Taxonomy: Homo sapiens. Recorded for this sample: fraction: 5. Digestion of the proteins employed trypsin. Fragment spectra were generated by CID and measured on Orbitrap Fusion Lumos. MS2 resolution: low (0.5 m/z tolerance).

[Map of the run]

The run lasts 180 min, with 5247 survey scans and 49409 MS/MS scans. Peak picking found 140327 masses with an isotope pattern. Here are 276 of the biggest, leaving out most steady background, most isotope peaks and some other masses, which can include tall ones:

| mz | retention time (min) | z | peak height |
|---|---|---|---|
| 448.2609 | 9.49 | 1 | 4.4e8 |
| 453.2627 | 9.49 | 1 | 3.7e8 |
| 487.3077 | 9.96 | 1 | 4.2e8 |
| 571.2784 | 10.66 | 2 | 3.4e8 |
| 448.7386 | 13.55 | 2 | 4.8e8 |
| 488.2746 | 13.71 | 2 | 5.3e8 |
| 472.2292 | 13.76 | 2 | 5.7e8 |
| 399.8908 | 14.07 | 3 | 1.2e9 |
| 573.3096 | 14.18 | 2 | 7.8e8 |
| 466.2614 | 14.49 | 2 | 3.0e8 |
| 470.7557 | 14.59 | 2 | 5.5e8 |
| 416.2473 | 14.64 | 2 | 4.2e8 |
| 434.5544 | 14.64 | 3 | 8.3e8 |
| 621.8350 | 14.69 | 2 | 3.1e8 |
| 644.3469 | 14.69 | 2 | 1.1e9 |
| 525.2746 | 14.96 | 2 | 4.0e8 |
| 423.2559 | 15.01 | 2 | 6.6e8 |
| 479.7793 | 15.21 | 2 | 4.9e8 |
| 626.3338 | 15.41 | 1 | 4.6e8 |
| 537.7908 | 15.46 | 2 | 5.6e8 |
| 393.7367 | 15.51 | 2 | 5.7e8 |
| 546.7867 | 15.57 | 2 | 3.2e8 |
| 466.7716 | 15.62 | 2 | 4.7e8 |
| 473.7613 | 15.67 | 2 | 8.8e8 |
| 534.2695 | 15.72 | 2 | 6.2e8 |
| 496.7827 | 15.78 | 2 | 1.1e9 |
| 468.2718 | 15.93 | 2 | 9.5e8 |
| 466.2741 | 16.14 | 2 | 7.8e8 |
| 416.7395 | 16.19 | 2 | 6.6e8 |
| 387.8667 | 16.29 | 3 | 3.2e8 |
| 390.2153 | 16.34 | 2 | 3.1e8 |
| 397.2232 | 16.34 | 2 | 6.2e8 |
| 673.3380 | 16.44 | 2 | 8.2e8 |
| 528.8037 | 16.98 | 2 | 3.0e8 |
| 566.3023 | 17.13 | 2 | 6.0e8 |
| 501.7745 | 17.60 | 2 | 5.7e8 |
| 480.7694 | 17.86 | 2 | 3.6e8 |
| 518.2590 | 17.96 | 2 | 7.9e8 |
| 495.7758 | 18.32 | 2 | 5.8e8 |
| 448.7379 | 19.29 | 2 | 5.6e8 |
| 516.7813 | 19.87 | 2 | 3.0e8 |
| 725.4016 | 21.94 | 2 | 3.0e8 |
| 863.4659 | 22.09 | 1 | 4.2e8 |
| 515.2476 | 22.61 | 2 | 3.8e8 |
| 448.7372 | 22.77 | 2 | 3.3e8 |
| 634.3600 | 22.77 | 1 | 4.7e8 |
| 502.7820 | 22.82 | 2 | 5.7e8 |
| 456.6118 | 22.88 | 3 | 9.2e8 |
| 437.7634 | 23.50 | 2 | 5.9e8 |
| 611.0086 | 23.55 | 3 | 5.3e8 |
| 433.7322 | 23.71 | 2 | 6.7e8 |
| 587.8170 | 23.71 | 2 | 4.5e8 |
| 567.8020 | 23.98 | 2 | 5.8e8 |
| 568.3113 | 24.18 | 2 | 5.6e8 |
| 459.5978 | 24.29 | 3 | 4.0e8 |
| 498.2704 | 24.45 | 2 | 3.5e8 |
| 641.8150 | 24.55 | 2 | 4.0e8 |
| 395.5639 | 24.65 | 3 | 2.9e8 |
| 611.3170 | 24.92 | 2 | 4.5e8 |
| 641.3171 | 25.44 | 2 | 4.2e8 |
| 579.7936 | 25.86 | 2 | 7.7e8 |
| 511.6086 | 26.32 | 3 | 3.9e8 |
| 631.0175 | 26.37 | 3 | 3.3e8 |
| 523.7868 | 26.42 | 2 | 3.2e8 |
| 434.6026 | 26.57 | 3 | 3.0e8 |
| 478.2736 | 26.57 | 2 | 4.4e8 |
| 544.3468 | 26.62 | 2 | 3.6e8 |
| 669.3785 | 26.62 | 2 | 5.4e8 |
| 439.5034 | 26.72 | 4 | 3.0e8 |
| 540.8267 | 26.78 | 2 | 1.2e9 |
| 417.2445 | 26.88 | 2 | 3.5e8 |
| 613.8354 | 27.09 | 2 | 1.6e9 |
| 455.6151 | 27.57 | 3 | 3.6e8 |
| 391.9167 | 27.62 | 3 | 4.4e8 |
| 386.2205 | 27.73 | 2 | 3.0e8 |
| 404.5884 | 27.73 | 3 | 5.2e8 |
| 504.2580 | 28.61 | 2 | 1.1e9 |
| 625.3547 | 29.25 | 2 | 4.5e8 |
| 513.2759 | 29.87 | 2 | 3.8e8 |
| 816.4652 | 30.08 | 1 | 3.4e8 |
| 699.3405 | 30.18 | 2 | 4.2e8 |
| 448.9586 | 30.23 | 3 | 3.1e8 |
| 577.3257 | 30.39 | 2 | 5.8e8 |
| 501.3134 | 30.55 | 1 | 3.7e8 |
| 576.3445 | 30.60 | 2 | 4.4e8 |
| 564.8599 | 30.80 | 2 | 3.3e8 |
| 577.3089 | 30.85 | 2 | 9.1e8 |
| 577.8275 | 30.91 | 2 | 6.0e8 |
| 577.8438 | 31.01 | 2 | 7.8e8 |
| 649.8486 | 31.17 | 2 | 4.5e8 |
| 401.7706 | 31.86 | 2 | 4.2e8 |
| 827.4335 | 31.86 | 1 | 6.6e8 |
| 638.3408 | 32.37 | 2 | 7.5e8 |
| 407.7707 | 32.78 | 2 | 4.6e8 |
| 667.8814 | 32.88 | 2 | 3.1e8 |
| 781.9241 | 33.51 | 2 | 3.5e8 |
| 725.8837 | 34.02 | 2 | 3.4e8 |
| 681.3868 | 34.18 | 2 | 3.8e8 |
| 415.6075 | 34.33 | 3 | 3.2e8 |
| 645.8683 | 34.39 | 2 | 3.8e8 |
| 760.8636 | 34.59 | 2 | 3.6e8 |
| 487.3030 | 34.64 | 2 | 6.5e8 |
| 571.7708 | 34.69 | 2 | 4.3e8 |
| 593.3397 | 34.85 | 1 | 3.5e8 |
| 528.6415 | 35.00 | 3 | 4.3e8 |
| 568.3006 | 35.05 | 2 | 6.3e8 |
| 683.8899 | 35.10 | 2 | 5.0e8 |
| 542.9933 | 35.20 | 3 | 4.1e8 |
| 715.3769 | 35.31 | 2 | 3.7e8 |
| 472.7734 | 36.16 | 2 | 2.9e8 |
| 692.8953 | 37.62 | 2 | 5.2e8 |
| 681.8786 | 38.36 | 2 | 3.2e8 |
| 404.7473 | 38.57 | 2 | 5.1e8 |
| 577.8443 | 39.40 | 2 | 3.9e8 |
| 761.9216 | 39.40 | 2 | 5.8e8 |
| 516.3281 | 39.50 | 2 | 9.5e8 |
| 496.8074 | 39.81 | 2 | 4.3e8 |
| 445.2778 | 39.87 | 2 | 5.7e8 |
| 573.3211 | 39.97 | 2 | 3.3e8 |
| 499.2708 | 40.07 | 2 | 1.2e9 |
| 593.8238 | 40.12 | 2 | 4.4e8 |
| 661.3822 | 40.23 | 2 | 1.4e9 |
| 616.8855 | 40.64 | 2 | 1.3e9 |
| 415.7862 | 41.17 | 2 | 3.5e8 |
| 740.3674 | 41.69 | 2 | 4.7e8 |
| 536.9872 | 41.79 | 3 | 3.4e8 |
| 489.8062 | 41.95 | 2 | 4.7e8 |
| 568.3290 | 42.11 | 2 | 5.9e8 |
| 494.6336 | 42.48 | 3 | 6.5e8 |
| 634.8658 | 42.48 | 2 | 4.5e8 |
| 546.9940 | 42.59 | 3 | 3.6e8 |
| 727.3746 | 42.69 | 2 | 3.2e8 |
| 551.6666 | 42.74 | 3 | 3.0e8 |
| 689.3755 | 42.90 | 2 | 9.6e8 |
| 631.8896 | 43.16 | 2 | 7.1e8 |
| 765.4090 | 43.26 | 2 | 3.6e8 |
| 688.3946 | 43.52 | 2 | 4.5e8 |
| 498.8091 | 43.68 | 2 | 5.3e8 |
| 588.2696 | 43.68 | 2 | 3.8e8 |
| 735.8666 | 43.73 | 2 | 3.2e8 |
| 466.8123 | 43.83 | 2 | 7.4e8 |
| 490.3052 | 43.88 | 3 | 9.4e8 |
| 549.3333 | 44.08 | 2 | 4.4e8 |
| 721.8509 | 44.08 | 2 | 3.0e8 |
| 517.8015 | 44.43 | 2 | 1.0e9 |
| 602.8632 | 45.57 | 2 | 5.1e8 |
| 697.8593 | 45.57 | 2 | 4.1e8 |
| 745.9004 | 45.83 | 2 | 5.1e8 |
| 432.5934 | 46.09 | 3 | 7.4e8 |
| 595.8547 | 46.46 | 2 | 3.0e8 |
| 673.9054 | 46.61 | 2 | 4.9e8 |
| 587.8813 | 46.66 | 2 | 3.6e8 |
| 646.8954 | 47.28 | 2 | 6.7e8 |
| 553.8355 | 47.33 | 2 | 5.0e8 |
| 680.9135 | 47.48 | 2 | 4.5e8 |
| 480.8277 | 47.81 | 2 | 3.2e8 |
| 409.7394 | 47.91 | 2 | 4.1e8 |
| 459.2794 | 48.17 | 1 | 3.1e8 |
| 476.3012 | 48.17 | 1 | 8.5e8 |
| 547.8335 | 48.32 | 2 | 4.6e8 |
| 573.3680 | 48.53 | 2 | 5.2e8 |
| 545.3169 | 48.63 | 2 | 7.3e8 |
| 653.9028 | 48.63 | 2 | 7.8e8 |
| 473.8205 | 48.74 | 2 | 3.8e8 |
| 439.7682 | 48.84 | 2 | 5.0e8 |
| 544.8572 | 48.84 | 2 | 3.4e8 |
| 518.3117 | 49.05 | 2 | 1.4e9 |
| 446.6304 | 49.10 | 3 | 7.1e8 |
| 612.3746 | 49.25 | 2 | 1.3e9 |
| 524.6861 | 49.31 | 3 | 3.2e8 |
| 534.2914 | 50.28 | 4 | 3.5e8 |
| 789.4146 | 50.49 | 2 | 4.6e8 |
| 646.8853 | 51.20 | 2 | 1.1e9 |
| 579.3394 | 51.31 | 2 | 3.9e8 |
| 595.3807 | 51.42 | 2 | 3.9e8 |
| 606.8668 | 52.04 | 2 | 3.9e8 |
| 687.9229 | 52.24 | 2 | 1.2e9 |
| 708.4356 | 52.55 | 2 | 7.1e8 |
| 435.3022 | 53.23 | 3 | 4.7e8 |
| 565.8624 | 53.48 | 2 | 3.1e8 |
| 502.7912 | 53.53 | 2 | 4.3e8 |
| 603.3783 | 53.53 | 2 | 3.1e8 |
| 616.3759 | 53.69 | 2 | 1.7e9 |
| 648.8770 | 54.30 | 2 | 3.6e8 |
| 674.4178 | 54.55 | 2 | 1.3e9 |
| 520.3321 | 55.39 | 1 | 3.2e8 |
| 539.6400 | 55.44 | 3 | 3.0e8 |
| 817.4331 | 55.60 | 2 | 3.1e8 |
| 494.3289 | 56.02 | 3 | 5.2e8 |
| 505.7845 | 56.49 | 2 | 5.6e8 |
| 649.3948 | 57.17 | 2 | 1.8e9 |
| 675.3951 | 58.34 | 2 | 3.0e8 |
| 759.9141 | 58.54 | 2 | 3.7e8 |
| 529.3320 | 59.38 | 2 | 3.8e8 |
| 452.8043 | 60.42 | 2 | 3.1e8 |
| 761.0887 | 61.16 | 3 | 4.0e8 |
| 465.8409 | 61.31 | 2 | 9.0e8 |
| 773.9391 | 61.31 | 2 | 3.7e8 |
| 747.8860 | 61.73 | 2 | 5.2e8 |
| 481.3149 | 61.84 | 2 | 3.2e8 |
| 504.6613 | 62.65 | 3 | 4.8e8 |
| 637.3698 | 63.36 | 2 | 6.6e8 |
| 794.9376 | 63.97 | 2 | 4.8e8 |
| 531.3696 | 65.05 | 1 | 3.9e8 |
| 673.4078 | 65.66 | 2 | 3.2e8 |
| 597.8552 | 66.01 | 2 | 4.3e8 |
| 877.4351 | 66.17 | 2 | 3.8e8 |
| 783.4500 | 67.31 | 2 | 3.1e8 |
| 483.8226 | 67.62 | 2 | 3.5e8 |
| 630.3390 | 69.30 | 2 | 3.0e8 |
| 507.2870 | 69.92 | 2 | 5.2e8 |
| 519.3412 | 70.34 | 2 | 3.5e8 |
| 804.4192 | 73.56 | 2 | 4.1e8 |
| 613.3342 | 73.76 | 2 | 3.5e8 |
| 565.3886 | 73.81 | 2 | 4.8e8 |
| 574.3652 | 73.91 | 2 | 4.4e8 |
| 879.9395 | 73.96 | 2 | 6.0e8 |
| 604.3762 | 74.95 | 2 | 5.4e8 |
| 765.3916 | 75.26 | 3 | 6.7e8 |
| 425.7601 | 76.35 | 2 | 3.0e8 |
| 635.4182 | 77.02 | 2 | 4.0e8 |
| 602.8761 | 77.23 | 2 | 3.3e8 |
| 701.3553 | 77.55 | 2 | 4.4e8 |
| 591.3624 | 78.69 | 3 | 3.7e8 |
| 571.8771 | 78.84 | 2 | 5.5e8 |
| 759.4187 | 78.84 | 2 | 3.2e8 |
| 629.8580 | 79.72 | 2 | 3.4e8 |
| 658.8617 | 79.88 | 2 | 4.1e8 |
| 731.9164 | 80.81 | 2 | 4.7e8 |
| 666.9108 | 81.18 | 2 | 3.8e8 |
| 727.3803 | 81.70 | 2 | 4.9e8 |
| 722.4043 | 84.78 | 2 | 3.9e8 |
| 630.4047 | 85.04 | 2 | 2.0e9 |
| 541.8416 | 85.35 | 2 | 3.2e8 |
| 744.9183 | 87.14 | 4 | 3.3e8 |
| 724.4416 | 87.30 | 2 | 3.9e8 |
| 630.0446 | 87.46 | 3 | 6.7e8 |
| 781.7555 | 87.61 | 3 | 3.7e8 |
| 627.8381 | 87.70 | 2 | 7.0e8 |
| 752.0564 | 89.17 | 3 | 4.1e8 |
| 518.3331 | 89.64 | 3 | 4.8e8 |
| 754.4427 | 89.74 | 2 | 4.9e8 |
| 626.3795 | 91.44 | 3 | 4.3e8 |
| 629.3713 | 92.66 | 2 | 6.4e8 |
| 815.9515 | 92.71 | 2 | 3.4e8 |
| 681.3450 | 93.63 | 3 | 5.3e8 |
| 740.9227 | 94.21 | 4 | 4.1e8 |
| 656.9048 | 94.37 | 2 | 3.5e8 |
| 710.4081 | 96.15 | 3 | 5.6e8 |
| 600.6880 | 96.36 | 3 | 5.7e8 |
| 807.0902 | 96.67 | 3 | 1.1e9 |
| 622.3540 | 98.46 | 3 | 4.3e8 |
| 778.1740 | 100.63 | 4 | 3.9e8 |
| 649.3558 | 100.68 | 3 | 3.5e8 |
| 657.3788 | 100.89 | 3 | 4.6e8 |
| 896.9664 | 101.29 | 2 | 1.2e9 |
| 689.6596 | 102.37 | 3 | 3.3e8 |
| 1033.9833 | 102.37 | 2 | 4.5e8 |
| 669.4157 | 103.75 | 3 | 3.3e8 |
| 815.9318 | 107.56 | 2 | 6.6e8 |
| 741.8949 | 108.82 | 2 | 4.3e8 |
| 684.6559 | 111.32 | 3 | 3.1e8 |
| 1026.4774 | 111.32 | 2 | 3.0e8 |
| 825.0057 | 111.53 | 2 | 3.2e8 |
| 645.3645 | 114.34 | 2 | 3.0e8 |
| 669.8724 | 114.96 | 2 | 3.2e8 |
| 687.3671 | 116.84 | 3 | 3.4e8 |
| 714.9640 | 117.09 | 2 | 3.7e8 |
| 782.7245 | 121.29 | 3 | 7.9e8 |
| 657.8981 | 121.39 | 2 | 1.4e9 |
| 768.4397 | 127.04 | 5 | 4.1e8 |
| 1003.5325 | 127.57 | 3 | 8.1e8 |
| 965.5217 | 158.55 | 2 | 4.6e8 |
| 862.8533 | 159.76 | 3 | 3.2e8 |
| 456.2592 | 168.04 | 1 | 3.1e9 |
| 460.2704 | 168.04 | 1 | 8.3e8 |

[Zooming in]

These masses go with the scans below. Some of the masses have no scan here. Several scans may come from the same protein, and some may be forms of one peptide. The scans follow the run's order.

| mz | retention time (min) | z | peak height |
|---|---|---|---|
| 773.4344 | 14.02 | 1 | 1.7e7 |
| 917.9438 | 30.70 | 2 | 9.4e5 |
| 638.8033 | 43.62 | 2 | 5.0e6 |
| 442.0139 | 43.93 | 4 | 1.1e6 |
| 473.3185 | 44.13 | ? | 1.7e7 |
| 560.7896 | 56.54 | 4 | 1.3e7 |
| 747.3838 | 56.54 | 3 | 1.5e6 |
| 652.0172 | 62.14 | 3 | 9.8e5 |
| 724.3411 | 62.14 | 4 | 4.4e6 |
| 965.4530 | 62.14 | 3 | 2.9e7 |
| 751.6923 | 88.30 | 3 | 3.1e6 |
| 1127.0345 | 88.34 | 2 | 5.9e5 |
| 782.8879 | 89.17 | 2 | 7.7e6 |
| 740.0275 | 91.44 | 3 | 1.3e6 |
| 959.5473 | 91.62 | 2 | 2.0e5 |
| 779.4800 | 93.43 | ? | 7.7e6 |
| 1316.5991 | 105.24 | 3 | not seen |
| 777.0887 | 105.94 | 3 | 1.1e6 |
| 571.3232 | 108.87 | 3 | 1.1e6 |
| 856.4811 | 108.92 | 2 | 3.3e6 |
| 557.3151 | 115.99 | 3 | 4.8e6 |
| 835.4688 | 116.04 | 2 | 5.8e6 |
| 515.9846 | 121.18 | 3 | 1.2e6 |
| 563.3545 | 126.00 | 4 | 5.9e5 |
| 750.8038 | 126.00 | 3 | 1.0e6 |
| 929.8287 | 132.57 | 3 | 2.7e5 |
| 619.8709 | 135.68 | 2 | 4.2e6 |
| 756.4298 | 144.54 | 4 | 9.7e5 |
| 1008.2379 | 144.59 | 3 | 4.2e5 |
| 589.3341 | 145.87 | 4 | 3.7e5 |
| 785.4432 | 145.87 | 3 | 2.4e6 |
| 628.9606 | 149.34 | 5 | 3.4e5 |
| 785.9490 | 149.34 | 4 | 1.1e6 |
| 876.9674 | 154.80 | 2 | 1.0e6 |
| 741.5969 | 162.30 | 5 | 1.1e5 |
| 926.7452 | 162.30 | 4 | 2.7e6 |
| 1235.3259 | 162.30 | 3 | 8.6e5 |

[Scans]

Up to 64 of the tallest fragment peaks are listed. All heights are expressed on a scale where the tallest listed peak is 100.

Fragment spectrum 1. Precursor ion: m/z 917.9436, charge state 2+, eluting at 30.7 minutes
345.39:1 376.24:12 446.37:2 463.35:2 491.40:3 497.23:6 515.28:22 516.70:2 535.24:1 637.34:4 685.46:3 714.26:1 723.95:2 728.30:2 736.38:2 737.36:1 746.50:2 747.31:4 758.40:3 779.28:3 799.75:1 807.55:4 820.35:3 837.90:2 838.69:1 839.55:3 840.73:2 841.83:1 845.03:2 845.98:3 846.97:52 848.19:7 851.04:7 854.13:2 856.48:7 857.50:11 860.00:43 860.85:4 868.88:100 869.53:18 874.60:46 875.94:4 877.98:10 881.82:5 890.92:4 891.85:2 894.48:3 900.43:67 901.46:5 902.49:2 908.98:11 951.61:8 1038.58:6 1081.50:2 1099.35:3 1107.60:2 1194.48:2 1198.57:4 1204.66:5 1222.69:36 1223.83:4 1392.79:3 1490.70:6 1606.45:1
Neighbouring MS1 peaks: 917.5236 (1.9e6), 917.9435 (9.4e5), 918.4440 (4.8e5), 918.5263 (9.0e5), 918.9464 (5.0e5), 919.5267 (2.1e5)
Best match: [TMT6plex]-DTS[Phospho]PSSGSAVSSSK[TMT6plex] - 95%
Ions assigned: y(1) 376.24, y(2) 463.35, y(4) 637.34, y(5) 736.38, y(6) 807.55, y(7) 894.48, y(8) 951.61, y(9) 1038.58, y(11) 1222.69, y(13) 1490.70, b(9) 1099.35, b(10) 1198.57, y(10)-H2O 1107.60, y(11)-H2O 1204.66, y(13)-H3PO4 1392.79, b(3)-H3PO4 515.28, b(5)-H2O 779.28, b(9)-H2O 1081.50, a(6) 856.48, precursor-H3PO4^2 868.88, precursor-H2O^2 908.98, y(11) isotope 1223.83

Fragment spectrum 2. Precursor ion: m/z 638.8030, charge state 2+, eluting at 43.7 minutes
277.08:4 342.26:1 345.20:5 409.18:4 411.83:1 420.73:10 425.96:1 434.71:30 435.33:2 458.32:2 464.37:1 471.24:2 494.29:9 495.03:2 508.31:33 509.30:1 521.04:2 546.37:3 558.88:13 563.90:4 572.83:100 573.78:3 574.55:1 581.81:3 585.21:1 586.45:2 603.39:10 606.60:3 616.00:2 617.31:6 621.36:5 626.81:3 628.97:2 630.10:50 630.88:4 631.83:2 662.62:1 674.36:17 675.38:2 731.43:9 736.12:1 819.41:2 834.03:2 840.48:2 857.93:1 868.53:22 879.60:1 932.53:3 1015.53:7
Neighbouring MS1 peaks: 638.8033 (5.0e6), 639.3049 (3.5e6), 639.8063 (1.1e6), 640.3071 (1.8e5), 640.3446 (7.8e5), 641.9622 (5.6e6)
Best match: [TMT6plex]-DLTDGHFEN - 99%
Ions assigned: y(3) 409.18, y(4) 546.37, y(5) 603.39, y(8) 932.53, b(1) 345.20, b(4) 674.36, b(5) 731.43, b(6) 868.53, b(6)^2 434.71, b(7) 1015.53, b(7)^2 508.31, b(8)^2 572.83, a(6) 840.48, precursor-H2O^2 630.10, b(4) isotope 675.38

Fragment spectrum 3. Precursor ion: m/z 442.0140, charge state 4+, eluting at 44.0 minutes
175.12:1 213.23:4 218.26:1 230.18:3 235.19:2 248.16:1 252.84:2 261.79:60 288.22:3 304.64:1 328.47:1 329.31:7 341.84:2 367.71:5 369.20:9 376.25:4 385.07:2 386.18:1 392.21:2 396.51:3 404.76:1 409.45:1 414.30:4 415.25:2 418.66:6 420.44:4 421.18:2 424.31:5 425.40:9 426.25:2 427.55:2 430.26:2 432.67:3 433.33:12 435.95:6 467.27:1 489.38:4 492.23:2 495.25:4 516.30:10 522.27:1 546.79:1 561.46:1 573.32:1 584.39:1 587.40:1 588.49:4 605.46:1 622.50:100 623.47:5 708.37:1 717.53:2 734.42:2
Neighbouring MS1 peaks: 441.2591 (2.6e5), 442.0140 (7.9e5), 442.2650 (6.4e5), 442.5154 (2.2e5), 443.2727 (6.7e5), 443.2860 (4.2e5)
Best match: [TMT6plex]-TETLK[TMT6plex]PDPHLR - 99%
Ions assigned: y(2) 288.22, y(3) 425.40, y(4)^2 261.79, y(6)^2 367.71, b(5)^2 516.30, b(7)^2 622.50, y(3) isotope 426.25

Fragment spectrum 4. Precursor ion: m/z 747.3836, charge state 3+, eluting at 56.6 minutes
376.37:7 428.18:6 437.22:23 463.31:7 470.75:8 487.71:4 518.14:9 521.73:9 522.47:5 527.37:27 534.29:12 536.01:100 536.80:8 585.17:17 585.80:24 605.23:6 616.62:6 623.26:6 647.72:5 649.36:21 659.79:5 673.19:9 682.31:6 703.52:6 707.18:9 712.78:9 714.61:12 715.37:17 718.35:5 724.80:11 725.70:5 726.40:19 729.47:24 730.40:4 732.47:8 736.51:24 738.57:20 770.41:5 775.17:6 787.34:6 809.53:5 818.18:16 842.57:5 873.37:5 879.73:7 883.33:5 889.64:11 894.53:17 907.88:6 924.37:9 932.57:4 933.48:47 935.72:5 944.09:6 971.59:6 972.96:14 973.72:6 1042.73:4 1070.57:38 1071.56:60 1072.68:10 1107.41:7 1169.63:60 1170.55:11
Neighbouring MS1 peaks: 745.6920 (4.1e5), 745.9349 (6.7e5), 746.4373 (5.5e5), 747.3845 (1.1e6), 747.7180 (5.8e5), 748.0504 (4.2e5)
Best match: [TMT6plex]-YTEFYHVPTHSDASK[TMT6plex] - 99%
Ions assigned: y(1) 376.37, y(2) 463.31, y(3) 534.29, y(4) 649.36, y(5) 736.51, y(6) 873.37, y(7)^2 487.71, y(8) 1071.56, y(12)^2 809.53, b(3) 623.26, b(4) 770.41, b(5) 933.48, b(6) 1070.57, b(7) 1169.63, b(13)^2 889.64, y(5)-H2O 718.35, b(3)-H2O 605.23, b(6)^2 or y(8)^2 536.01, y(8) isotope 1072.68

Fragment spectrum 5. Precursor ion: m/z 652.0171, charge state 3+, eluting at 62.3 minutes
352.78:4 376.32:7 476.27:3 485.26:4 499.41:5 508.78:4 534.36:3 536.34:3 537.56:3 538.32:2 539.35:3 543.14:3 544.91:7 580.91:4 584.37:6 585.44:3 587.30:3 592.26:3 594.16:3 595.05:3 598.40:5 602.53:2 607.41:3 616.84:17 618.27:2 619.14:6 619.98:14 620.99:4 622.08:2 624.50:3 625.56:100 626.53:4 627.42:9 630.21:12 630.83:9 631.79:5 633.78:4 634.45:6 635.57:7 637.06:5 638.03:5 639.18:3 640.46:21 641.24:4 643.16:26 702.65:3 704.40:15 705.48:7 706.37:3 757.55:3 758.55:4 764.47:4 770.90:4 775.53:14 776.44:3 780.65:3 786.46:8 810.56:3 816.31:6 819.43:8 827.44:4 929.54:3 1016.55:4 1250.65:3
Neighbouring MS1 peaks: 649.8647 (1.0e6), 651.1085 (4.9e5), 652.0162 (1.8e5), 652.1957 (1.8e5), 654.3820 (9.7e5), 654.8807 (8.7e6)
Best match: [TMT6plex]-SIVTAEVSSM[Oxidation]PAC[Carbamidomethyl]K[TMT6plex] - 90%
Ions assigned: y(1) 376.32, y(2) 536.34, y(3) 607.41, y(4) 704.40, y(9)^2 627.42, y(13)^2 819.43, b(4) 630.21, b(7) 929.54, b(8) 1016.55, b(10) 1250.65, b(10)^2 625.56, b(10)-H2O^2 616.84, y(4) isotope 705.48

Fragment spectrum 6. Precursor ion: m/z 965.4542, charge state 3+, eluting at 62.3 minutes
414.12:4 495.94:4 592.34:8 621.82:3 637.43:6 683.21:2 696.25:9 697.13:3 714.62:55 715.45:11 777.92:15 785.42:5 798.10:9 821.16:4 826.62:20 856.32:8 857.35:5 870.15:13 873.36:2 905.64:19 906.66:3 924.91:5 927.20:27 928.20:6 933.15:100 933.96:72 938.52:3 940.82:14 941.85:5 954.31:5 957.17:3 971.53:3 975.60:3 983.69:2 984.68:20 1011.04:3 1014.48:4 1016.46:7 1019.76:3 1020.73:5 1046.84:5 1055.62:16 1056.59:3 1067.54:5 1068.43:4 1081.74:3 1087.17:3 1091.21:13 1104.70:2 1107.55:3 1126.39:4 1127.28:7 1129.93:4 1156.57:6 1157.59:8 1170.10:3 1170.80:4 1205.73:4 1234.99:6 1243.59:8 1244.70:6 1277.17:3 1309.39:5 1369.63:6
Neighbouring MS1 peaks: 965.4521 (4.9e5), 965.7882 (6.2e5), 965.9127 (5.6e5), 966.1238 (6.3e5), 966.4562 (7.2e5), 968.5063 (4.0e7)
Best match: [Acetyl]-AASAAAASAAAASAASGS[Phospho]PGPGEGSAGGEK[TMT6plex]R - 95%
Ions assigned: y(15)^2 826.62, y(16)^2 870.15, y(17)^2 905.64, y(18)^2 940.82, y(19)^2 984.68, y(21)^2 1055.62, y(22)^2 1091.21, y(24)^2 1170.10, y(25)^2 1205.73, b(5) 414.12, b(10) 785.42, b(11) 856.32, b(13) 1014.48, b(16) 1243.59, y(16)-H3PO4^2 821.16, b(9)-H2O 696.25, b(14)-H2O 1067.54, b(18)-H3PO4 1369.63, y(13)^2 or b(9) 714.62, y(14)^2 or y(25)-H2O^3 798.10, precursor-H3PO4^3 933.15, b(9)-H2O isotope 697.13, b(11) isotope 857.35, b(16) isotope 1244.70

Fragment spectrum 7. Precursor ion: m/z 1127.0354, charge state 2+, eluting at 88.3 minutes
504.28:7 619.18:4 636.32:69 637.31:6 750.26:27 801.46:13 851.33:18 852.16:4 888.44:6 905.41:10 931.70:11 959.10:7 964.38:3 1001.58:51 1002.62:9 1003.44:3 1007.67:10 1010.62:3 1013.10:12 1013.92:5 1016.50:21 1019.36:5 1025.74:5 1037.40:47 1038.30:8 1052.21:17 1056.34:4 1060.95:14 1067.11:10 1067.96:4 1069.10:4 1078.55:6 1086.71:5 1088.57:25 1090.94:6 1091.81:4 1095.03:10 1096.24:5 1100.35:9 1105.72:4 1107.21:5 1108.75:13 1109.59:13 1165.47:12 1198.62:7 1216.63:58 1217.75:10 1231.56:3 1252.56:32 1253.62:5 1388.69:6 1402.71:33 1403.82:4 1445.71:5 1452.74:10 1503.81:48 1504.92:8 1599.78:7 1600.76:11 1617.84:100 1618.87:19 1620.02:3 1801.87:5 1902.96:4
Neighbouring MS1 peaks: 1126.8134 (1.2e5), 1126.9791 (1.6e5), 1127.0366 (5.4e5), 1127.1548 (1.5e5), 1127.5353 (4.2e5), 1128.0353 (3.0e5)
Best match: [TMT6plex]-QLNSESLSQWTNPSTM[Oxidation]AN - 98%
Ions assigned: y(6) 636.32, y(7) 750.26, y(8) 851.33, y(9) 1037.40, y(10) 1165.47, y(11) 1252.56, y(13) 1452.74, b(5) 801.46, b(6) 888.44, b(7) 1001.58, b(8) 1088.57, b(9) 1216.63, b(10) 1402.71, b(11) 1503.81, b(12) 1617.84, b(14) 1801.87, b(15) 1902.96, y(6)-NH3 619.18, y(9)-H2O 1019.36, b(9)-H2O 1198.62, b(12)-H2O 1599.78, b(12)-NH3 1600.76, y(6) isotope 637.31, y(8) isotope 852.16, b(7) isotope 1002.62, y(9) isotope 1038.30, b(9) isotope 1217.75, y(11) isotope 1253.62, b(10) isotope 1403.82, b(11) isotope 1504.92, b(12) isotope 1618.87

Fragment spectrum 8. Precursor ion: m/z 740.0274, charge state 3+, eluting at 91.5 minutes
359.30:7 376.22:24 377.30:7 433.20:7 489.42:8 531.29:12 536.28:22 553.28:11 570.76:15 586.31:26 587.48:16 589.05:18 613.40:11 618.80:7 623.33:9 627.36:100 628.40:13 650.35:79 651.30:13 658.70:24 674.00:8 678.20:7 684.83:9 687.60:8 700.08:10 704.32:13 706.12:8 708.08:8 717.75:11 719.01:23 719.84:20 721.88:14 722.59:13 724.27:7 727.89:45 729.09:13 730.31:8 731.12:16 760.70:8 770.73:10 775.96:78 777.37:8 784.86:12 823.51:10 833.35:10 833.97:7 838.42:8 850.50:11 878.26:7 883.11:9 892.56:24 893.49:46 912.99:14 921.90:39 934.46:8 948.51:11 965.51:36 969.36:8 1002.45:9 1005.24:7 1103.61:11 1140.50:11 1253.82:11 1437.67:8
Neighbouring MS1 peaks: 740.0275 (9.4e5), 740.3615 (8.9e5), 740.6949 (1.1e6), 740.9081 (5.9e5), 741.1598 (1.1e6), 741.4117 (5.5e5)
Best match: [TMT6plex]-EATFC[Carbamidomethyl]MGNIDSINC[Carbamidomethyl]K[TMT6plex] - 99%
Ions assigned: y(1) 376.22, y(2) 536.28, y(3) 650.35, y(5) 850.50, y(6) 965.51, y(11)^2 770.73, b(3) 531.29, b(4) 678.20, b(5) 838.42, b(6) 969.36, b(8) 1140.50, b(8)^2 570.76, b(9)^2 627.36, b(10)^2 684.83, b(11)^2 727.89, b(12)^2 784.86, b(14)^2 921.90, y(6)-NH3 948.51, b(11)-H2O 1437.67, b(12)-H2O^2 775.96, b(14)-H2O^2 912.99, y(1) isotope 377.30, y(3) isotope 651.30

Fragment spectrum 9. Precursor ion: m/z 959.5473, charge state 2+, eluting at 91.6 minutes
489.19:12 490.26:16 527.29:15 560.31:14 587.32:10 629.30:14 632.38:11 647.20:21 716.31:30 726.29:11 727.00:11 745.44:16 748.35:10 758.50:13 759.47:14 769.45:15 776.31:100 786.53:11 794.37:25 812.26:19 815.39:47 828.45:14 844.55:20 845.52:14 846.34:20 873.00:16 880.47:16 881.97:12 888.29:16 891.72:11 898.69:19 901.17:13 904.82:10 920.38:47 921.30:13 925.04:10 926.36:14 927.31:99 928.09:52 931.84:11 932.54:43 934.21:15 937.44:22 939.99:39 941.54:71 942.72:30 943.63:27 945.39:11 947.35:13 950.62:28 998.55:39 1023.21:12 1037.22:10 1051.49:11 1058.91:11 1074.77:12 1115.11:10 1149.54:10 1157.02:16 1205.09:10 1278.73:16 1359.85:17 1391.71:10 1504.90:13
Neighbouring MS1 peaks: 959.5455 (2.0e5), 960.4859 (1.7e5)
Best match: [TMT6plex]-AILLENDLSTENK[TMT6plex] - 90%
Ions assigned: y(2) 490.26, y(6) 920.38, y(8) 1149.54, y(9) 1278.73, y(10) 1391.71, y(11) 1504.90, b(3) 527.29, b(5) 769.45, b(7) 998.55, precursor-H2O^2 950.62, y(6) isotope 921.30

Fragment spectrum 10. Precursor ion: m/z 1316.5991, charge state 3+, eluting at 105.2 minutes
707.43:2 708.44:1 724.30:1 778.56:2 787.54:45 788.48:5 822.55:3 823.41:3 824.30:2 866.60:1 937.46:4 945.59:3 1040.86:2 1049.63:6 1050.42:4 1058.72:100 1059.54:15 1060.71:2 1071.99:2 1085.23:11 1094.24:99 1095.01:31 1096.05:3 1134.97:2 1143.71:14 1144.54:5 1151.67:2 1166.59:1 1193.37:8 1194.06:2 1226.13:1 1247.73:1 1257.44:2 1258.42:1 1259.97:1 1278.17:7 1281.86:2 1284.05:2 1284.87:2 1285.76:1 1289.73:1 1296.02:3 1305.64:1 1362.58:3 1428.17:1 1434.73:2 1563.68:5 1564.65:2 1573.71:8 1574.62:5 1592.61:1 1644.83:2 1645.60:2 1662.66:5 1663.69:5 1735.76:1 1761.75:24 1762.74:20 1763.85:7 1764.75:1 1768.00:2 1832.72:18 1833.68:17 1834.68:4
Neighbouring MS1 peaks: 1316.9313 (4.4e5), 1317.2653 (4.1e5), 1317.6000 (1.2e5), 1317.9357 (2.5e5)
Best match: [TMT6plex]-LAS[Phospho]PSGS[Phospho]TSSGLEVVAPEGTSAPGGGPGTLDDSATIC[Carbamidomethyl]R - 20%; or [TMT6plex]-LAS[Phospho]PSGSTSS[Phospho]GLEVVAPEGTSAPGGGPGTLDDSATIC[Carbamidomethyl]R - 20%; or [TMT6plex]-LAS[Phospho]PSGSTS[Phospho]SGLEVVAPEGTSAPGGGPGTLDDSATIC[Carbamidomethyl]R - 15%; or [TMT6plex]-LAS[Phospho]PSGST[Phospho]SSGLEVVAPEGTSAPGGGPGTLDDSATIC[Carbamidomethyl]R - 10%
Ions assigned (top candidate): y(6) 707.43, y(8) 937.46, y(13) 1362.58, y(16) 1573.71, y(16)^2 787.54, y(20)^2 945.59, y(23)^2 1094.24, y(25)^2 1193.37, y(26)^2 1257.44, b(14) 1662.66, b(15) 1761.75, y(23)-H2O^2 1085.23, y(22)^2 or b(19)^2 1058.72, y(24)^2 or b(21)-H2O^2 1143.71, y(19) or b(16) 1832.72, y(6) isotope 708.44, y(16) isotope 1574.62, b(15) isotope 1762.74

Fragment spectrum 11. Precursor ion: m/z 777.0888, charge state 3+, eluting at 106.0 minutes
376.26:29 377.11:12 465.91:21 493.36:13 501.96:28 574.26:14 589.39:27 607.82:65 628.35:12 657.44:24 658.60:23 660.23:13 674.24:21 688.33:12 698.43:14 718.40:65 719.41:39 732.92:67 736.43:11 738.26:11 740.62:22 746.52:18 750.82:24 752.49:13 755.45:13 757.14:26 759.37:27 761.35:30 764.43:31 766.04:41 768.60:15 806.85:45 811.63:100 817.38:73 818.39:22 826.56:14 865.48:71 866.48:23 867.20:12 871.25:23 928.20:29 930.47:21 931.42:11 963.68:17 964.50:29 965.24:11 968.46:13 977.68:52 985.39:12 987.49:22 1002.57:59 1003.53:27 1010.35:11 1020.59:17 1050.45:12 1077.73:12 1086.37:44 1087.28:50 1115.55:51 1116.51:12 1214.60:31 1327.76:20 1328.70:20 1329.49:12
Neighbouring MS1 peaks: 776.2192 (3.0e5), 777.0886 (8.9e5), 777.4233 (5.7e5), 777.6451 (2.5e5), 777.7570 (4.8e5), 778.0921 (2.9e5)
Best match: [TMT6plex]-GDTANEIGQVLHFENVK[TMT6plex] - 99%
Ions assigned: y(1) 376.26, y(3) 589.39, y(4) 718.40, y(5) 865.48, y(6) 1002.57, y(6)^2 501.96, y(11)^2 757.14, y(15)^2 964.50, b(4) 574.26, b(5) 688.33, b(6) 817.38, b(7) 930.47, b(8) 987.49, b(11) 1327.76, b(12)^2 732.92, b(13)^2 806.85, b(14)^2 871.25, b(15)^2 928.20, b(16)^2 977.68, b(16)-H2O^2 968.46, y(8)^2 or b(10)^2 607.82, b(9) or y(7) 1115.55, b(10) or y(8) 1214.60, y(4) isotope 719.41, b(6) isotope 818.39, y(5) isotope 866.48, b(7) isotope 931.42, y(6) isotope 1003.53, b(11) isotope 1328.70

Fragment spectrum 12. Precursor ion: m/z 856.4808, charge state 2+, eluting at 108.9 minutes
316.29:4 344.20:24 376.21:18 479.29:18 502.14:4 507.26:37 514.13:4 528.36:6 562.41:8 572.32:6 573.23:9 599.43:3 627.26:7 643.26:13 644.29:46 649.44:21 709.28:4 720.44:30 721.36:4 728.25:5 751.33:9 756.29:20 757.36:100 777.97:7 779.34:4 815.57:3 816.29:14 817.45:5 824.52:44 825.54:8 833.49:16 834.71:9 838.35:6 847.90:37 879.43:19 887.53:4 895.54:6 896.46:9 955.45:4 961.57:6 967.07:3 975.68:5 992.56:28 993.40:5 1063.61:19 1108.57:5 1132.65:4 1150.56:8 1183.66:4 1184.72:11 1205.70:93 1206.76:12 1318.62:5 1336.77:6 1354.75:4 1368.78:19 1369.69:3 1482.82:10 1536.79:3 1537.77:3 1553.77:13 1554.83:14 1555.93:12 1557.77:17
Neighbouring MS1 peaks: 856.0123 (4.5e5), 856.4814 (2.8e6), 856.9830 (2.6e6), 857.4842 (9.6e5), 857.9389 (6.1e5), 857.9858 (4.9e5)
Best match: [TMT6plex]-NYPFQIASWK[TMT6plex] - 99%
Ions assigned: y(1) 376.21, y(2) 562.41, y(3) 649.44, y(4) 720.44, y(5) 833.49, y(6) 961.57, y(7) 1108.57, y(8) 1205.70, y(9) 1368.78, b(1) 344.20, b(2) 507.26, b(4) 751.33, b(5) 879.43, b(6) 992.56, b(7) 1063.61, b(8) 1150.56, b(9) 1336.77, y(5)-H2O 815.57, b(8)-H2O 1132.65, b(9)-H2O 1318.62, a(1) 316.29, a(2) 479.29, precursor-H2O^2 847.90, y(4) isotope 721.36, b(6) isotope 993.40, y(8) isotope 1206.76, y(9) isotope 1369.69

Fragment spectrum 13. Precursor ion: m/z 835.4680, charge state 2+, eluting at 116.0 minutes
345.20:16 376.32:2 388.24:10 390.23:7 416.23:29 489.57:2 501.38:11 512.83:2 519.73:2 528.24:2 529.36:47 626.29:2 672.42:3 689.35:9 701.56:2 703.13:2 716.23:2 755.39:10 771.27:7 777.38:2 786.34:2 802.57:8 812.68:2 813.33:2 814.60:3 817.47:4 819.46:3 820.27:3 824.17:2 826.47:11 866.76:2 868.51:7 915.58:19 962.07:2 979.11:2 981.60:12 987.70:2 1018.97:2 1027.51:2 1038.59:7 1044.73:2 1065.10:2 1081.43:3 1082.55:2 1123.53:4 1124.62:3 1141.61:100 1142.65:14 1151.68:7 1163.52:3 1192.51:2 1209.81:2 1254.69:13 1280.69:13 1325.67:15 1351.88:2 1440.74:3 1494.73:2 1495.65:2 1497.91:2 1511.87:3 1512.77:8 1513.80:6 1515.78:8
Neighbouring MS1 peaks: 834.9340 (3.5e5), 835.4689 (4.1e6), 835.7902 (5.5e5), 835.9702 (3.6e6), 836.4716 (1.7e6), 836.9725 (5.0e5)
Best match: [TMT6plex]-DALPELLGLEAGSR - 99%
Ions assigned: y(4) 390.23, y(7) 689.35, y(8) 802.57, y(9) 915.58, y(11) 1141.61, y(12) 1254.69, y(13) 1325.67, b(1) 345.20, b(2) 416.23, b(3) 529.36, b(5) 755.39, b(6) 868.51, b(7) 981.60, b(8) 1038.59, b(9) 1151.68, b(10) 1280.69, b(11) 1351.88, y(7)-NH3 672.42, y(11)-H2O 1123.53, a(2) 388.24, a(3) 501.38, precursor-H2O^2 826.47, y(11) isotope 1142.65

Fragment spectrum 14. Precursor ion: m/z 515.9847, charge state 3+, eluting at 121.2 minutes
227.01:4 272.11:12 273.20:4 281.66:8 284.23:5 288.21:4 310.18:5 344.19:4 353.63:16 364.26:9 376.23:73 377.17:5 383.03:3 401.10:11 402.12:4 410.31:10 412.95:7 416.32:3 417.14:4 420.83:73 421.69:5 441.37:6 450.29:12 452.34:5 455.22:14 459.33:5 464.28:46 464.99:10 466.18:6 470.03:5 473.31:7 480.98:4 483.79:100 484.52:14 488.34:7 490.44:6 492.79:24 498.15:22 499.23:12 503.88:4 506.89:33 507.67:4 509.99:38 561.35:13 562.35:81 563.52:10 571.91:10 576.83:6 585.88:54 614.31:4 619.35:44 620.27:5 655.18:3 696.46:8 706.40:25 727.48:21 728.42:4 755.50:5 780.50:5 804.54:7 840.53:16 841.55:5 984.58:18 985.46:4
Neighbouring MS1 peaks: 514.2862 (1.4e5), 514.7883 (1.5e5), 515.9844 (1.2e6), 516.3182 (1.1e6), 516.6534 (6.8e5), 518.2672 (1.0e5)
Best match: [TMT6plex]-LEAAILSGWK[TMT6plex] - 99%
Ions assigned: y(1) 376.23, y(2) 562.35, y(2)^2 281.66, y(3) 619.35, y(3)^2 310.18, y(4) 706.40, y(4)^2 353.63, y(5)^2 410.31, b(3)^2 272.11, b(4) 614.31, b(5) 727.48, b(5)^2 364.26, b(6) 840.53, b(6)^2 420.83, b(7)^2 464.28, b(8) 984.58, b(8)^2 492.79, b(9)^2 585.88, b(8)-H2O^2 483.79, b(9)-H2O^2 576.83, b(7)-H2O^2 or b(2)-NH3 455.22, precursor-H2O^3 509.99, y(1) isotope 377.17, y(2) isotope 563.52, y(3) isotope 620.27, b(5) isotope 728.42, b(6) isotope 841.55, b(8) isotope 985.46

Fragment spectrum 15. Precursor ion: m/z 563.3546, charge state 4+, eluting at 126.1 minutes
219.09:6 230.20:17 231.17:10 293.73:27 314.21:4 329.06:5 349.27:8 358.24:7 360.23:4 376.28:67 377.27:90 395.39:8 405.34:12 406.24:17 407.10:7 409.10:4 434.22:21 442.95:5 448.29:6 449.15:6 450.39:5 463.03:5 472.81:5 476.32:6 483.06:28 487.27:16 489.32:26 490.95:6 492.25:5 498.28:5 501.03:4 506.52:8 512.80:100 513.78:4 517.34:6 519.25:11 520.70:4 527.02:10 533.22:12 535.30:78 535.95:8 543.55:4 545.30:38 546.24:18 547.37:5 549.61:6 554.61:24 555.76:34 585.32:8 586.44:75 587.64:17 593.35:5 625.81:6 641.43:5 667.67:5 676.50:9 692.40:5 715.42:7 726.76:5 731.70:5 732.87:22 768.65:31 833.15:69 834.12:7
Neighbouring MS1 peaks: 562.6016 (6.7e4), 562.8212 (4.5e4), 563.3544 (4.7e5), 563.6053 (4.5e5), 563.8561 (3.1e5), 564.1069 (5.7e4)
Best match: [TMT6plex]-LHIPVIAPPPSLAEPLK[TMT6plex] - 99%
Ions assigned: y(1) 376.28, y(2) 489.32, y(3) 586.44, y(3)^2 293.73, y(4) 715.42, y(12)^2 731.70, b(3) 593.35, b(7)^2 487.27, b(8)^2 535.95, b(11)^2 676.50, b(12)^2 732.87, b(13)^2 768.65, b(14)^2 833.15, b(8)-H2O^2 527.02, y(3) isotope 587.64

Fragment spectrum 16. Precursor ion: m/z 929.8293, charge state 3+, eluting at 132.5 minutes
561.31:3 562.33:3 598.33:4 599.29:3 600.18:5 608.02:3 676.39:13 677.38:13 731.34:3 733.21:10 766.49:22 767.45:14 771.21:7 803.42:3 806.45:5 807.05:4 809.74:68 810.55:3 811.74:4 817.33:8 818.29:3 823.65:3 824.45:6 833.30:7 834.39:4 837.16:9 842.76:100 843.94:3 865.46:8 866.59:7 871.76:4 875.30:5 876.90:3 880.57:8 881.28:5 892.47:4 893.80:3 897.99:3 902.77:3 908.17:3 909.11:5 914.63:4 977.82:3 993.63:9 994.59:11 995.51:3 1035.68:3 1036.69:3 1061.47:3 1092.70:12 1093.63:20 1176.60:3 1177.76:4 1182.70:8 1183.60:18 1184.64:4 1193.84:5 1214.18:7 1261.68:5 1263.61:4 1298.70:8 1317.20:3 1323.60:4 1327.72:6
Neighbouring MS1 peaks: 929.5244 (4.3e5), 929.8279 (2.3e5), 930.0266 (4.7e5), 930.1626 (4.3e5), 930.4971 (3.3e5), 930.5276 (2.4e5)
Compared with scan 11, the neutral mass is about 458.22 Da heavier. Recurring here: that scan's b(6), b(11) and b(13)^2. Moved by the same mass: scan 11's y(4) to 1176.60 (y(8) here), y(5) to 1323.60 (y(9) here).
Best match: [TMT6plex]-GDTANEIGQVLHFENVK[TMT6plex]DVPF - 55%
Ions assigned: y(8) 1176.60, y(9) 1323.60, y(12)^2 837.16, b(6) 817.33, b(11) 1327.72, b(13)^2 806.45, b(18)^3 809.74, b(19)^3 842.76, b(6) isotope 818.29

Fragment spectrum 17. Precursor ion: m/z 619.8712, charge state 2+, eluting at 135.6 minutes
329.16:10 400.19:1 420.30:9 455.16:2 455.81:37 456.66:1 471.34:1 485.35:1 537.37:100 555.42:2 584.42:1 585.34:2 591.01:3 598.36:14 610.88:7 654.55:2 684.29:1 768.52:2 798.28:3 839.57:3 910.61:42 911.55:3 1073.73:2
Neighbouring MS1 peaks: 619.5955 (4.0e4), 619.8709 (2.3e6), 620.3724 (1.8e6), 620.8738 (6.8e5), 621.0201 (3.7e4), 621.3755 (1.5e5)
Best match: [TMT6plex]-ILVVNAAYF - 99%
Ions assigned: y(2) 329.16, y(3) 400.19, y(5) 585.34, b(3) 555.42, b(4) 654.55, b(5) 768.52, b(6) 839.57, b(7) 910.61, b(8) 1073.73, b(3)-H2O 537.37, precursor-H2O^2 610.88, b(7) isotope 911.55

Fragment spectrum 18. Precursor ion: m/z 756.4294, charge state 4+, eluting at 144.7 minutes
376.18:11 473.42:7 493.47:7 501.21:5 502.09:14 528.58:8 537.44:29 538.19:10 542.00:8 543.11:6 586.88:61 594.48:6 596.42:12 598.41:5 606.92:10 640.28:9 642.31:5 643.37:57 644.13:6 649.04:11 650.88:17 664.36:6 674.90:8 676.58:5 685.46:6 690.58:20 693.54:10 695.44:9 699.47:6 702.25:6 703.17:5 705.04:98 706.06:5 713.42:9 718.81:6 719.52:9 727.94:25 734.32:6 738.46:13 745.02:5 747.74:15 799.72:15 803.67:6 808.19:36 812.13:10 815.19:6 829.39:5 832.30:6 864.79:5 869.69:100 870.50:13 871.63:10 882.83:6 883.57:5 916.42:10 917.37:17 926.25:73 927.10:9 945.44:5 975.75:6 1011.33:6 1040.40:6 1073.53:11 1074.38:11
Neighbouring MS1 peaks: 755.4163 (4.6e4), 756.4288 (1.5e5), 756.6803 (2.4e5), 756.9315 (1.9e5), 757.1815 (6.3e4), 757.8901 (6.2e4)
Best match: [TMT6plex]-LSC[Carbamidomethyl]QNLGAVLDDVPVQGFFK[TMT6plex]K[TMT6plex] - 99%
Ions assigned: y(1) 376.18, y(6)^2 606.92, y(8)^2 705.04, y(10)^3 542.00, y(11)^2 869.69, y(12)^2 926.25, y(13)^2 975.75, y(13)^3 650.88, y(14)^2 1011.33, y(15)^3 693.54, b(5) 832.30, b(6) 945.44, b(8) 1073.53, b(9)^2 586.88, b(10)^2 643.37, b(13)^2 808.19, y(10)^2 or y(18)^3 812.13

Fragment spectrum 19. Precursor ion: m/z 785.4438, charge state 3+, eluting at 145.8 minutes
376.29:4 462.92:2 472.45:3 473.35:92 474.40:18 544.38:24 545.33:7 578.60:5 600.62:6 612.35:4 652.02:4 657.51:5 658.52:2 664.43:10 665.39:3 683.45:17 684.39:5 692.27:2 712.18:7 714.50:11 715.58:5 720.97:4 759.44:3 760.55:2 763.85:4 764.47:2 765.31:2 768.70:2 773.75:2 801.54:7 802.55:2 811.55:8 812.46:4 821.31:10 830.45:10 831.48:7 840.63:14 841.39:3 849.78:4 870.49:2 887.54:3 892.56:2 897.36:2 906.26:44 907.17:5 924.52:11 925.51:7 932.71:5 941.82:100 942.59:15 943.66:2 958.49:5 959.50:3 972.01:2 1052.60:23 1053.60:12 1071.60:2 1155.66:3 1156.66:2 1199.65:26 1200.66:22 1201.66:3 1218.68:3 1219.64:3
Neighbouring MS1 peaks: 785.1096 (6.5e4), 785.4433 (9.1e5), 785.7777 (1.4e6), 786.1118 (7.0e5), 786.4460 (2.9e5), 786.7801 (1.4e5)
Best match: [TMT6plex]-DYGVFIQFPSGLSGLAPK[TMT6plex] - 99%
Ions assigned: y(1) 376.29, y(2) 473.35, y(3) 544.38, y(4) 657.51, y(5) 714.50, y(6) 801.54, y(10) 1155.66, y(10)^2 578.60, y(11)^2 652.02, b(4) 664.43, b(5) 811.55, b(6) 924.52, b(7) 1052.60, b(8) 1199.65, b(11)^2 720.97, b(13)^2 821.31, b(15)^2 906.26, b(16)^2 941.82, b(10)-H2O^2 683.45, b(14)-H2O^2 840.63, y(2) isotope 474.40, y(3) isotope 545.33, y(4) isotope 658.52, b(4) isotope 665.39, y(5) isotope 715.58, y(6) isotope 802.55, b(5) isotope 812.46, b(6) isotope 925.51, b(7) isotope 1053.60, y(10) isotope 1156.66, b(8) isotope 1200.66

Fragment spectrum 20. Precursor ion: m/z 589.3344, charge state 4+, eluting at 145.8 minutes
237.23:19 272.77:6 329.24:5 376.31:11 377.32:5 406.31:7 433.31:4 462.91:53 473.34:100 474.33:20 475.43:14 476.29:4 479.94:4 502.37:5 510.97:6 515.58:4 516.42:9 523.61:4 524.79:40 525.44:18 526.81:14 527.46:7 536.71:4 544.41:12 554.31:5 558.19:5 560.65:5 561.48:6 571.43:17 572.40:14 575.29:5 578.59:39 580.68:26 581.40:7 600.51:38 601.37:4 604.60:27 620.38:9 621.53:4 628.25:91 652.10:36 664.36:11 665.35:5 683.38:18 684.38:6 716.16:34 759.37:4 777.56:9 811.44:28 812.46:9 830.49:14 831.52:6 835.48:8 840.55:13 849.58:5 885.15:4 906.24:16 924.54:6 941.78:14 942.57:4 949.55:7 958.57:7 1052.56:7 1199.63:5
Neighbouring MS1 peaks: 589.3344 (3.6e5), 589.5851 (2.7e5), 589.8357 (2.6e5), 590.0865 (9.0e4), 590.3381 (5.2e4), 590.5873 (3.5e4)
The same neutral mass as scan 19, at another charge and at about the same time. The peaks in common include scan 19's b(8), b(15)^2, b(16)^2, y(1), y(2), y(3), y(10)^2 and y(11)^2.
Best match: [TMT6plex]-DYGVFIQFPSGLSGLAPK[TMT6plex] - 99%
Ions assigned: y(1) 376.31, y(2) 473.34, y(2)^2 237.23, y(3) 544.41, y(3)^2 272.77, y(4)^2 329.24, y(10)^2 578.59, y(11)^2 652.10, y(12)^2 716.16, b(4) 664.36, b(5) 811.44, b(6) 924.54, b(6)^2 462.91, b(7) 1052.56, b(7)^2 526.81, b(8) 1199.63, b(8)^2 600.51, b(12)^2 777.56, b(14)^2 849.58, b(15)^2 906.24, b(16)^2 941.78, b(10)-H2O^2 683.38, b(14)-H2O^2 840.55, y(2) isotope 474.33, b(4) isotope 665.35, b(5) isotope 812.46

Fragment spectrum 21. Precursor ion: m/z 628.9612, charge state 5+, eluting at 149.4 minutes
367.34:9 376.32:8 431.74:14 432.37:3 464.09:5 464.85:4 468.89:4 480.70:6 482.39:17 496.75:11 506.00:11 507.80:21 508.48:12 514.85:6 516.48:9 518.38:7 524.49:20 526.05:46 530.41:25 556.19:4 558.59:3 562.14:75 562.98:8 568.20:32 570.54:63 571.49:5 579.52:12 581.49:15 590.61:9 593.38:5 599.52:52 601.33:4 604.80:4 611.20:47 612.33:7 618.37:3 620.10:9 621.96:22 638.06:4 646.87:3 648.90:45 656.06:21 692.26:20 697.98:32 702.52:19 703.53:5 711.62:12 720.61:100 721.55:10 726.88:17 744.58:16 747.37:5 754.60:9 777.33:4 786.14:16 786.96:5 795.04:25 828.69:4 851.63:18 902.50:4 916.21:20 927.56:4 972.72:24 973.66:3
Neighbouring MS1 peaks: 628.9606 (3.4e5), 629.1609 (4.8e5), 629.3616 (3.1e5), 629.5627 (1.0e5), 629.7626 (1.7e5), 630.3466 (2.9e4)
Best match: [TMT6plex]-ADIEDELDK[TMT6plex]TIELFSTEK[TMT6plex]K[TMT6plex] - 99%
Ions assigned: y(1) 376.32, y(2)^2 367.34, y(4)^2 482.39, y(5)^2 526.05, y(6)^2 599.52, y(7)^2 656.06, y(8)^2 720.61, b(6) 902.50, b(9)^2 744.58, b(10)^2 795.04, b(11)^2 851.63, b(12)^2 916.21, b(13)^2 972.72, b(10)-H2O^2 786.14

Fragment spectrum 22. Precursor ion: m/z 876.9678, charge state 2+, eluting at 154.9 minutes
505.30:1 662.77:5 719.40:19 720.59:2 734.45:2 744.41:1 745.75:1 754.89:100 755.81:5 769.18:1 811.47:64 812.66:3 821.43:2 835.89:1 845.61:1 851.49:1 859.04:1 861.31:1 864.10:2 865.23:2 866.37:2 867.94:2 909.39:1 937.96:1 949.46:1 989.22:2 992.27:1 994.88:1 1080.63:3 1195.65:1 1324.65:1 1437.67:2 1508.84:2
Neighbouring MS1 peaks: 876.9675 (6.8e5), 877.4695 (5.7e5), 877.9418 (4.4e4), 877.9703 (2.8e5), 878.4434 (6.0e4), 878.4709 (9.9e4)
Best match: [TMT6plex]-IIDYSQMDELALL - 90%
Ions assigned: b(7) 1080.63, b(8) 1195.65, b(10) 1437.67, b(10)^2 719.40, precursor-H2O^2 867.94

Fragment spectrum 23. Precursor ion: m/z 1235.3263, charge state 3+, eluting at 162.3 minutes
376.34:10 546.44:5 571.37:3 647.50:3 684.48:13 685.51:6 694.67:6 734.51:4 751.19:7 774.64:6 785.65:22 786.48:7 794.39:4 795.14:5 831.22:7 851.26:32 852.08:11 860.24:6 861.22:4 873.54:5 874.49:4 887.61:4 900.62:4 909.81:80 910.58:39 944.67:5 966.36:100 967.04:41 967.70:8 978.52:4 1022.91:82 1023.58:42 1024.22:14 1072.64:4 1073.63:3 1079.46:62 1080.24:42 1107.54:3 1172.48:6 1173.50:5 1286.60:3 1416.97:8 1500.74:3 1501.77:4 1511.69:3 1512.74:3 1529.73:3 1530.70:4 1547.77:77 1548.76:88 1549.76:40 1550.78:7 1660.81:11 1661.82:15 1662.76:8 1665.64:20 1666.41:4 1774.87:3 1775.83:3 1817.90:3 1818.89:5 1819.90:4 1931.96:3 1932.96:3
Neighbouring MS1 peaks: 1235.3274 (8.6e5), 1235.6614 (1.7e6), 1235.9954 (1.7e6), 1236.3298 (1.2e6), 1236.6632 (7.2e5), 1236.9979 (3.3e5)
Best match: [TMT6plex]-VLELPYQGEELSMVILLPDDIEDESTGLK[TMT6plex] - 90%
Ions assigned: y(1) 376.34, y(3) 546.44, y(4) 647.50, y(5) 734.51, y(7) 978.52, y(8) 1107.54, y(12) 1547.77, y(12)^2 774.64, y(13) 1660.81, y(13)^2 831.22, y(14)^2 887.61, b(3) 571.37, b(4) 684.48, b(6) 944.67, b(7) 1072.64, b(11) 1500.74, b(14) 1817.90, b(14)^2 909.81, b(15)^2 966.36, b(16)^2 1022.91, b(17)^2 1079.46, y(12)-NH3 1530.70, y(25)-H2O^2 1501.77, b(12)-H2O^2 785.65, b(14)-H2O^2 900.62, b(4) isotope 685.51, b(7) isotope 1073.63, y(12) isotope 1548.76

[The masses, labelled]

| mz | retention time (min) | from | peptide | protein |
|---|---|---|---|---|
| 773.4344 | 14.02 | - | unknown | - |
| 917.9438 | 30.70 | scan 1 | [TMT6plex]-DTS[Phospho]PSSGSAVSSSK[TMT6plex] | PPHLN1 |
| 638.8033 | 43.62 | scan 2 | [TMT6plex]-DLTDGHFEN | SERPINB5 |
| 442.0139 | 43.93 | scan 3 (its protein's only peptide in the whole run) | [TMT6plex]-TETLK[TMT6plex]PDPHLR | SPECC1 (rests on one peptide) |
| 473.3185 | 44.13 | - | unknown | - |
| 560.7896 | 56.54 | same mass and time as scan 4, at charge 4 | [TMT6plex]-YTEFYHVPTHSDASK[TMT6plex] | PDLIM5 |
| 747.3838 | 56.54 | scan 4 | [TMT6plex]-YTEFYHVPTHSDASK[TMT6plex] | PDLIM5 |
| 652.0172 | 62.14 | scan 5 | [TMT6plex]-SIVTAEVSSM[Oxidation]PAC[Carbamidomethyl]K[TMT6plex] | TRAPPC6B |
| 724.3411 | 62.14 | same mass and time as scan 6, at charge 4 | [Acetyl]-AASAAAASAAAASAASGS[Phospho]PGPGEGSAGGEK[TMT6plex]R | TRIM28 |
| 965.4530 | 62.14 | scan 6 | [Acetyl]-AASAAAASAAAASAASGS[Phospho]PGPGEGSAGGEK[TMT6plex]R | TRIM28 |
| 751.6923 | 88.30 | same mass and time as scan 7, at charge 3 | [TMT6plex]-QLNSESLSQWTNPSTM[Oxidation]AN | SERPINB5 |
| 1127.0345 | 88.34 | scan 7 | [TMT6plex]-QLNSESLSQWTNPSTM[Oxidation]AN | SERPINB5 |
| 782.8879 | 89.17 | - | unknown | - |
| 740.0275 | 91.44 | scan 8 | [TMT6plex]-EATFC[Carbamidomethyl]MGNIDSINC[Carbamidomethyl]K[TMT6plex] | SERPINB5 |
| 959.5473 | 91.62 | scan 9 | [TMT6plex]-AILLENDLSTENK[TMT6plex] | ANKRD11 |
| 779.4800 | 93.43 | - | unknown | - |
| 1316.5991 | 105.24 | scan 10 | [TMT6plex]-LAS[Phospho]PSGS[Phospho]TSSGLEVVAPEGTSAPGGGPGTLDDSATIC[Carbamidomethyl]R (only a guess) | TRIM28, if the peptide is right |
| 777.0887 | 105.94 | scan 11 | [TMT6plex]-GDTANEIGQVLHFENVK[TMT6plex] | SERPINB5 |
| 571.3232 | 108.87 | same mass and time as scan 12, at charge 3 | [TMT6plex]-NYPFQIASWK[TMT6plex] | ALDH9A1 |
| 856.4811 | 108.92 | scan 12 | [TMT6plex]-NYPFQIASWK[TMT6plex] | ALDH9A1 |
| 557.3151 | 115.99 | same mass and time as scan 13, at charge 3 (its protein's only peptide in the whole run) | [TMT6plex]-DALPELLGLEAGSR | SLX9 (rests on one peptide) |
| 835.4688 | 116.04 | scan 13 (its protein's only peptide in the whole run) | [TMT6plex]-DALPELLGLEAGSR | SLX9 (rests on one peptide) |
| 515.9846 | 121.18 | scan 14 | [TMT6plex]-LEAAILSGWK[TMT6plex] | FBXO4 |
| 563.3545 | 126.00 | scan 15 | [TMT6plex]-LHIPVIAPPPSLAEPLK[TMT6plex] | ANKRD11 |
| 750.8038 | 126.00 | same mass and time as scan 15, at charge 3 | [TMT6plex]-LHIPVIAPPPSLAEPLK[TMT6plex] | ANKRD11 |
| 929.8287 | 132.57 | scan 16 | [TMT6plex]-GDTANEIGQVLHFENVK[TMT6plex]DVPF (uncertain) | SERPINB5, if the peptide is right |
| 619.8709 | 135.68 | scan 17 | [TMT6plex]-ILVVNAAYF | SERPINB5 |
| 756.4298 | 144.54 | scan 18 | [TMT6plex]-LSC[Carbamidomethyl]QNLGAVLDDVPVQGFFK[TMT6plex]K[TMT6plex] | PDCD11 |
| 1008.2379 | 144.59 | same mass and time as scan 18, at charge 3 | [TMT6plex]-LSC[Carbamidomethyl]QNLGAVLDDVPVQGFFK[TMT6plex]K[TMT6plex] | PDCD11 |
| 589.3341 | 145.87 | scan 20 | [TMT6plex]-DYGVFIQFPSGLSGLAPK[TMT6plex] | PDCD11 |
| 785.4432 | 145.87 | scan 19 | [TMT6plex]-DYGVFIQFPSGLSGLAPK[TMT6plex] | PDCD11 |
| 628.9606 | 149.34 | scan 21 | [TMT6plex]-ADIEDELDK[TMT6plex]TIELFSTEK[TMT6plex]K[TMT6plex] | ANKRD11 |
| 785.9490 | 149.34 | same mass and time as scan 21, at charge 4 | [TMT6plex]-ADIEDELDK[TMT6plex]TIELFSTEK[TMT6plex]K[TMT6plex] | ANKRD11 |
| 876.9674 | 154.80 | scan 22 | [TMT6plex]-IIDYSQMDELALL | PDCD11 |
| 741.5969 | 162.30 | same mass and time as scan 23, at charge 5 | [TMT6plex]-VLELPYQGEELSMVILLPDDIEDESTGLK[TMT6plex] | SERPINB1 |
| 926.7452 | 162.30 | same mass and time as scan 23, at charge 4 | [TMT6plex]-VLELPYQGEELSMVILLPDDIEDESTGLK[TMT6plex] | SERPINB1 |
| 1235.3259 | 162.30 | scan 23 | [TMT6plex]-VLELPYQGEELSMVILLPDDIEDESTGLK[TMT6plex] | SERPINB1 |

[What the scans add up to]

- Scans 2, 7, 8, 11 and 17: 5 peptides of Serpin B5 (SERPINB5, P36952). These scans cover residues 48-64, 138-146, 159-167, 201-215 and 249-266 of its 375 residues. Scan 16 may belong here too.
- Scans 9, 15 and 21: 3 peptides of Ankyrin repeat domain-containing protein 11 (ANKRD11, Q6UB99). These scans cover residues 671-683, 1410-1428 and 2486-2502 of its 2663 residues.
- Scans 18, 19, 20 and 22: 3 peptides of Protein RRP5 homolog (PDCD11, Q14690). These scans cover residues 359-379, 421-433 and 741-758 of its 1871 residues.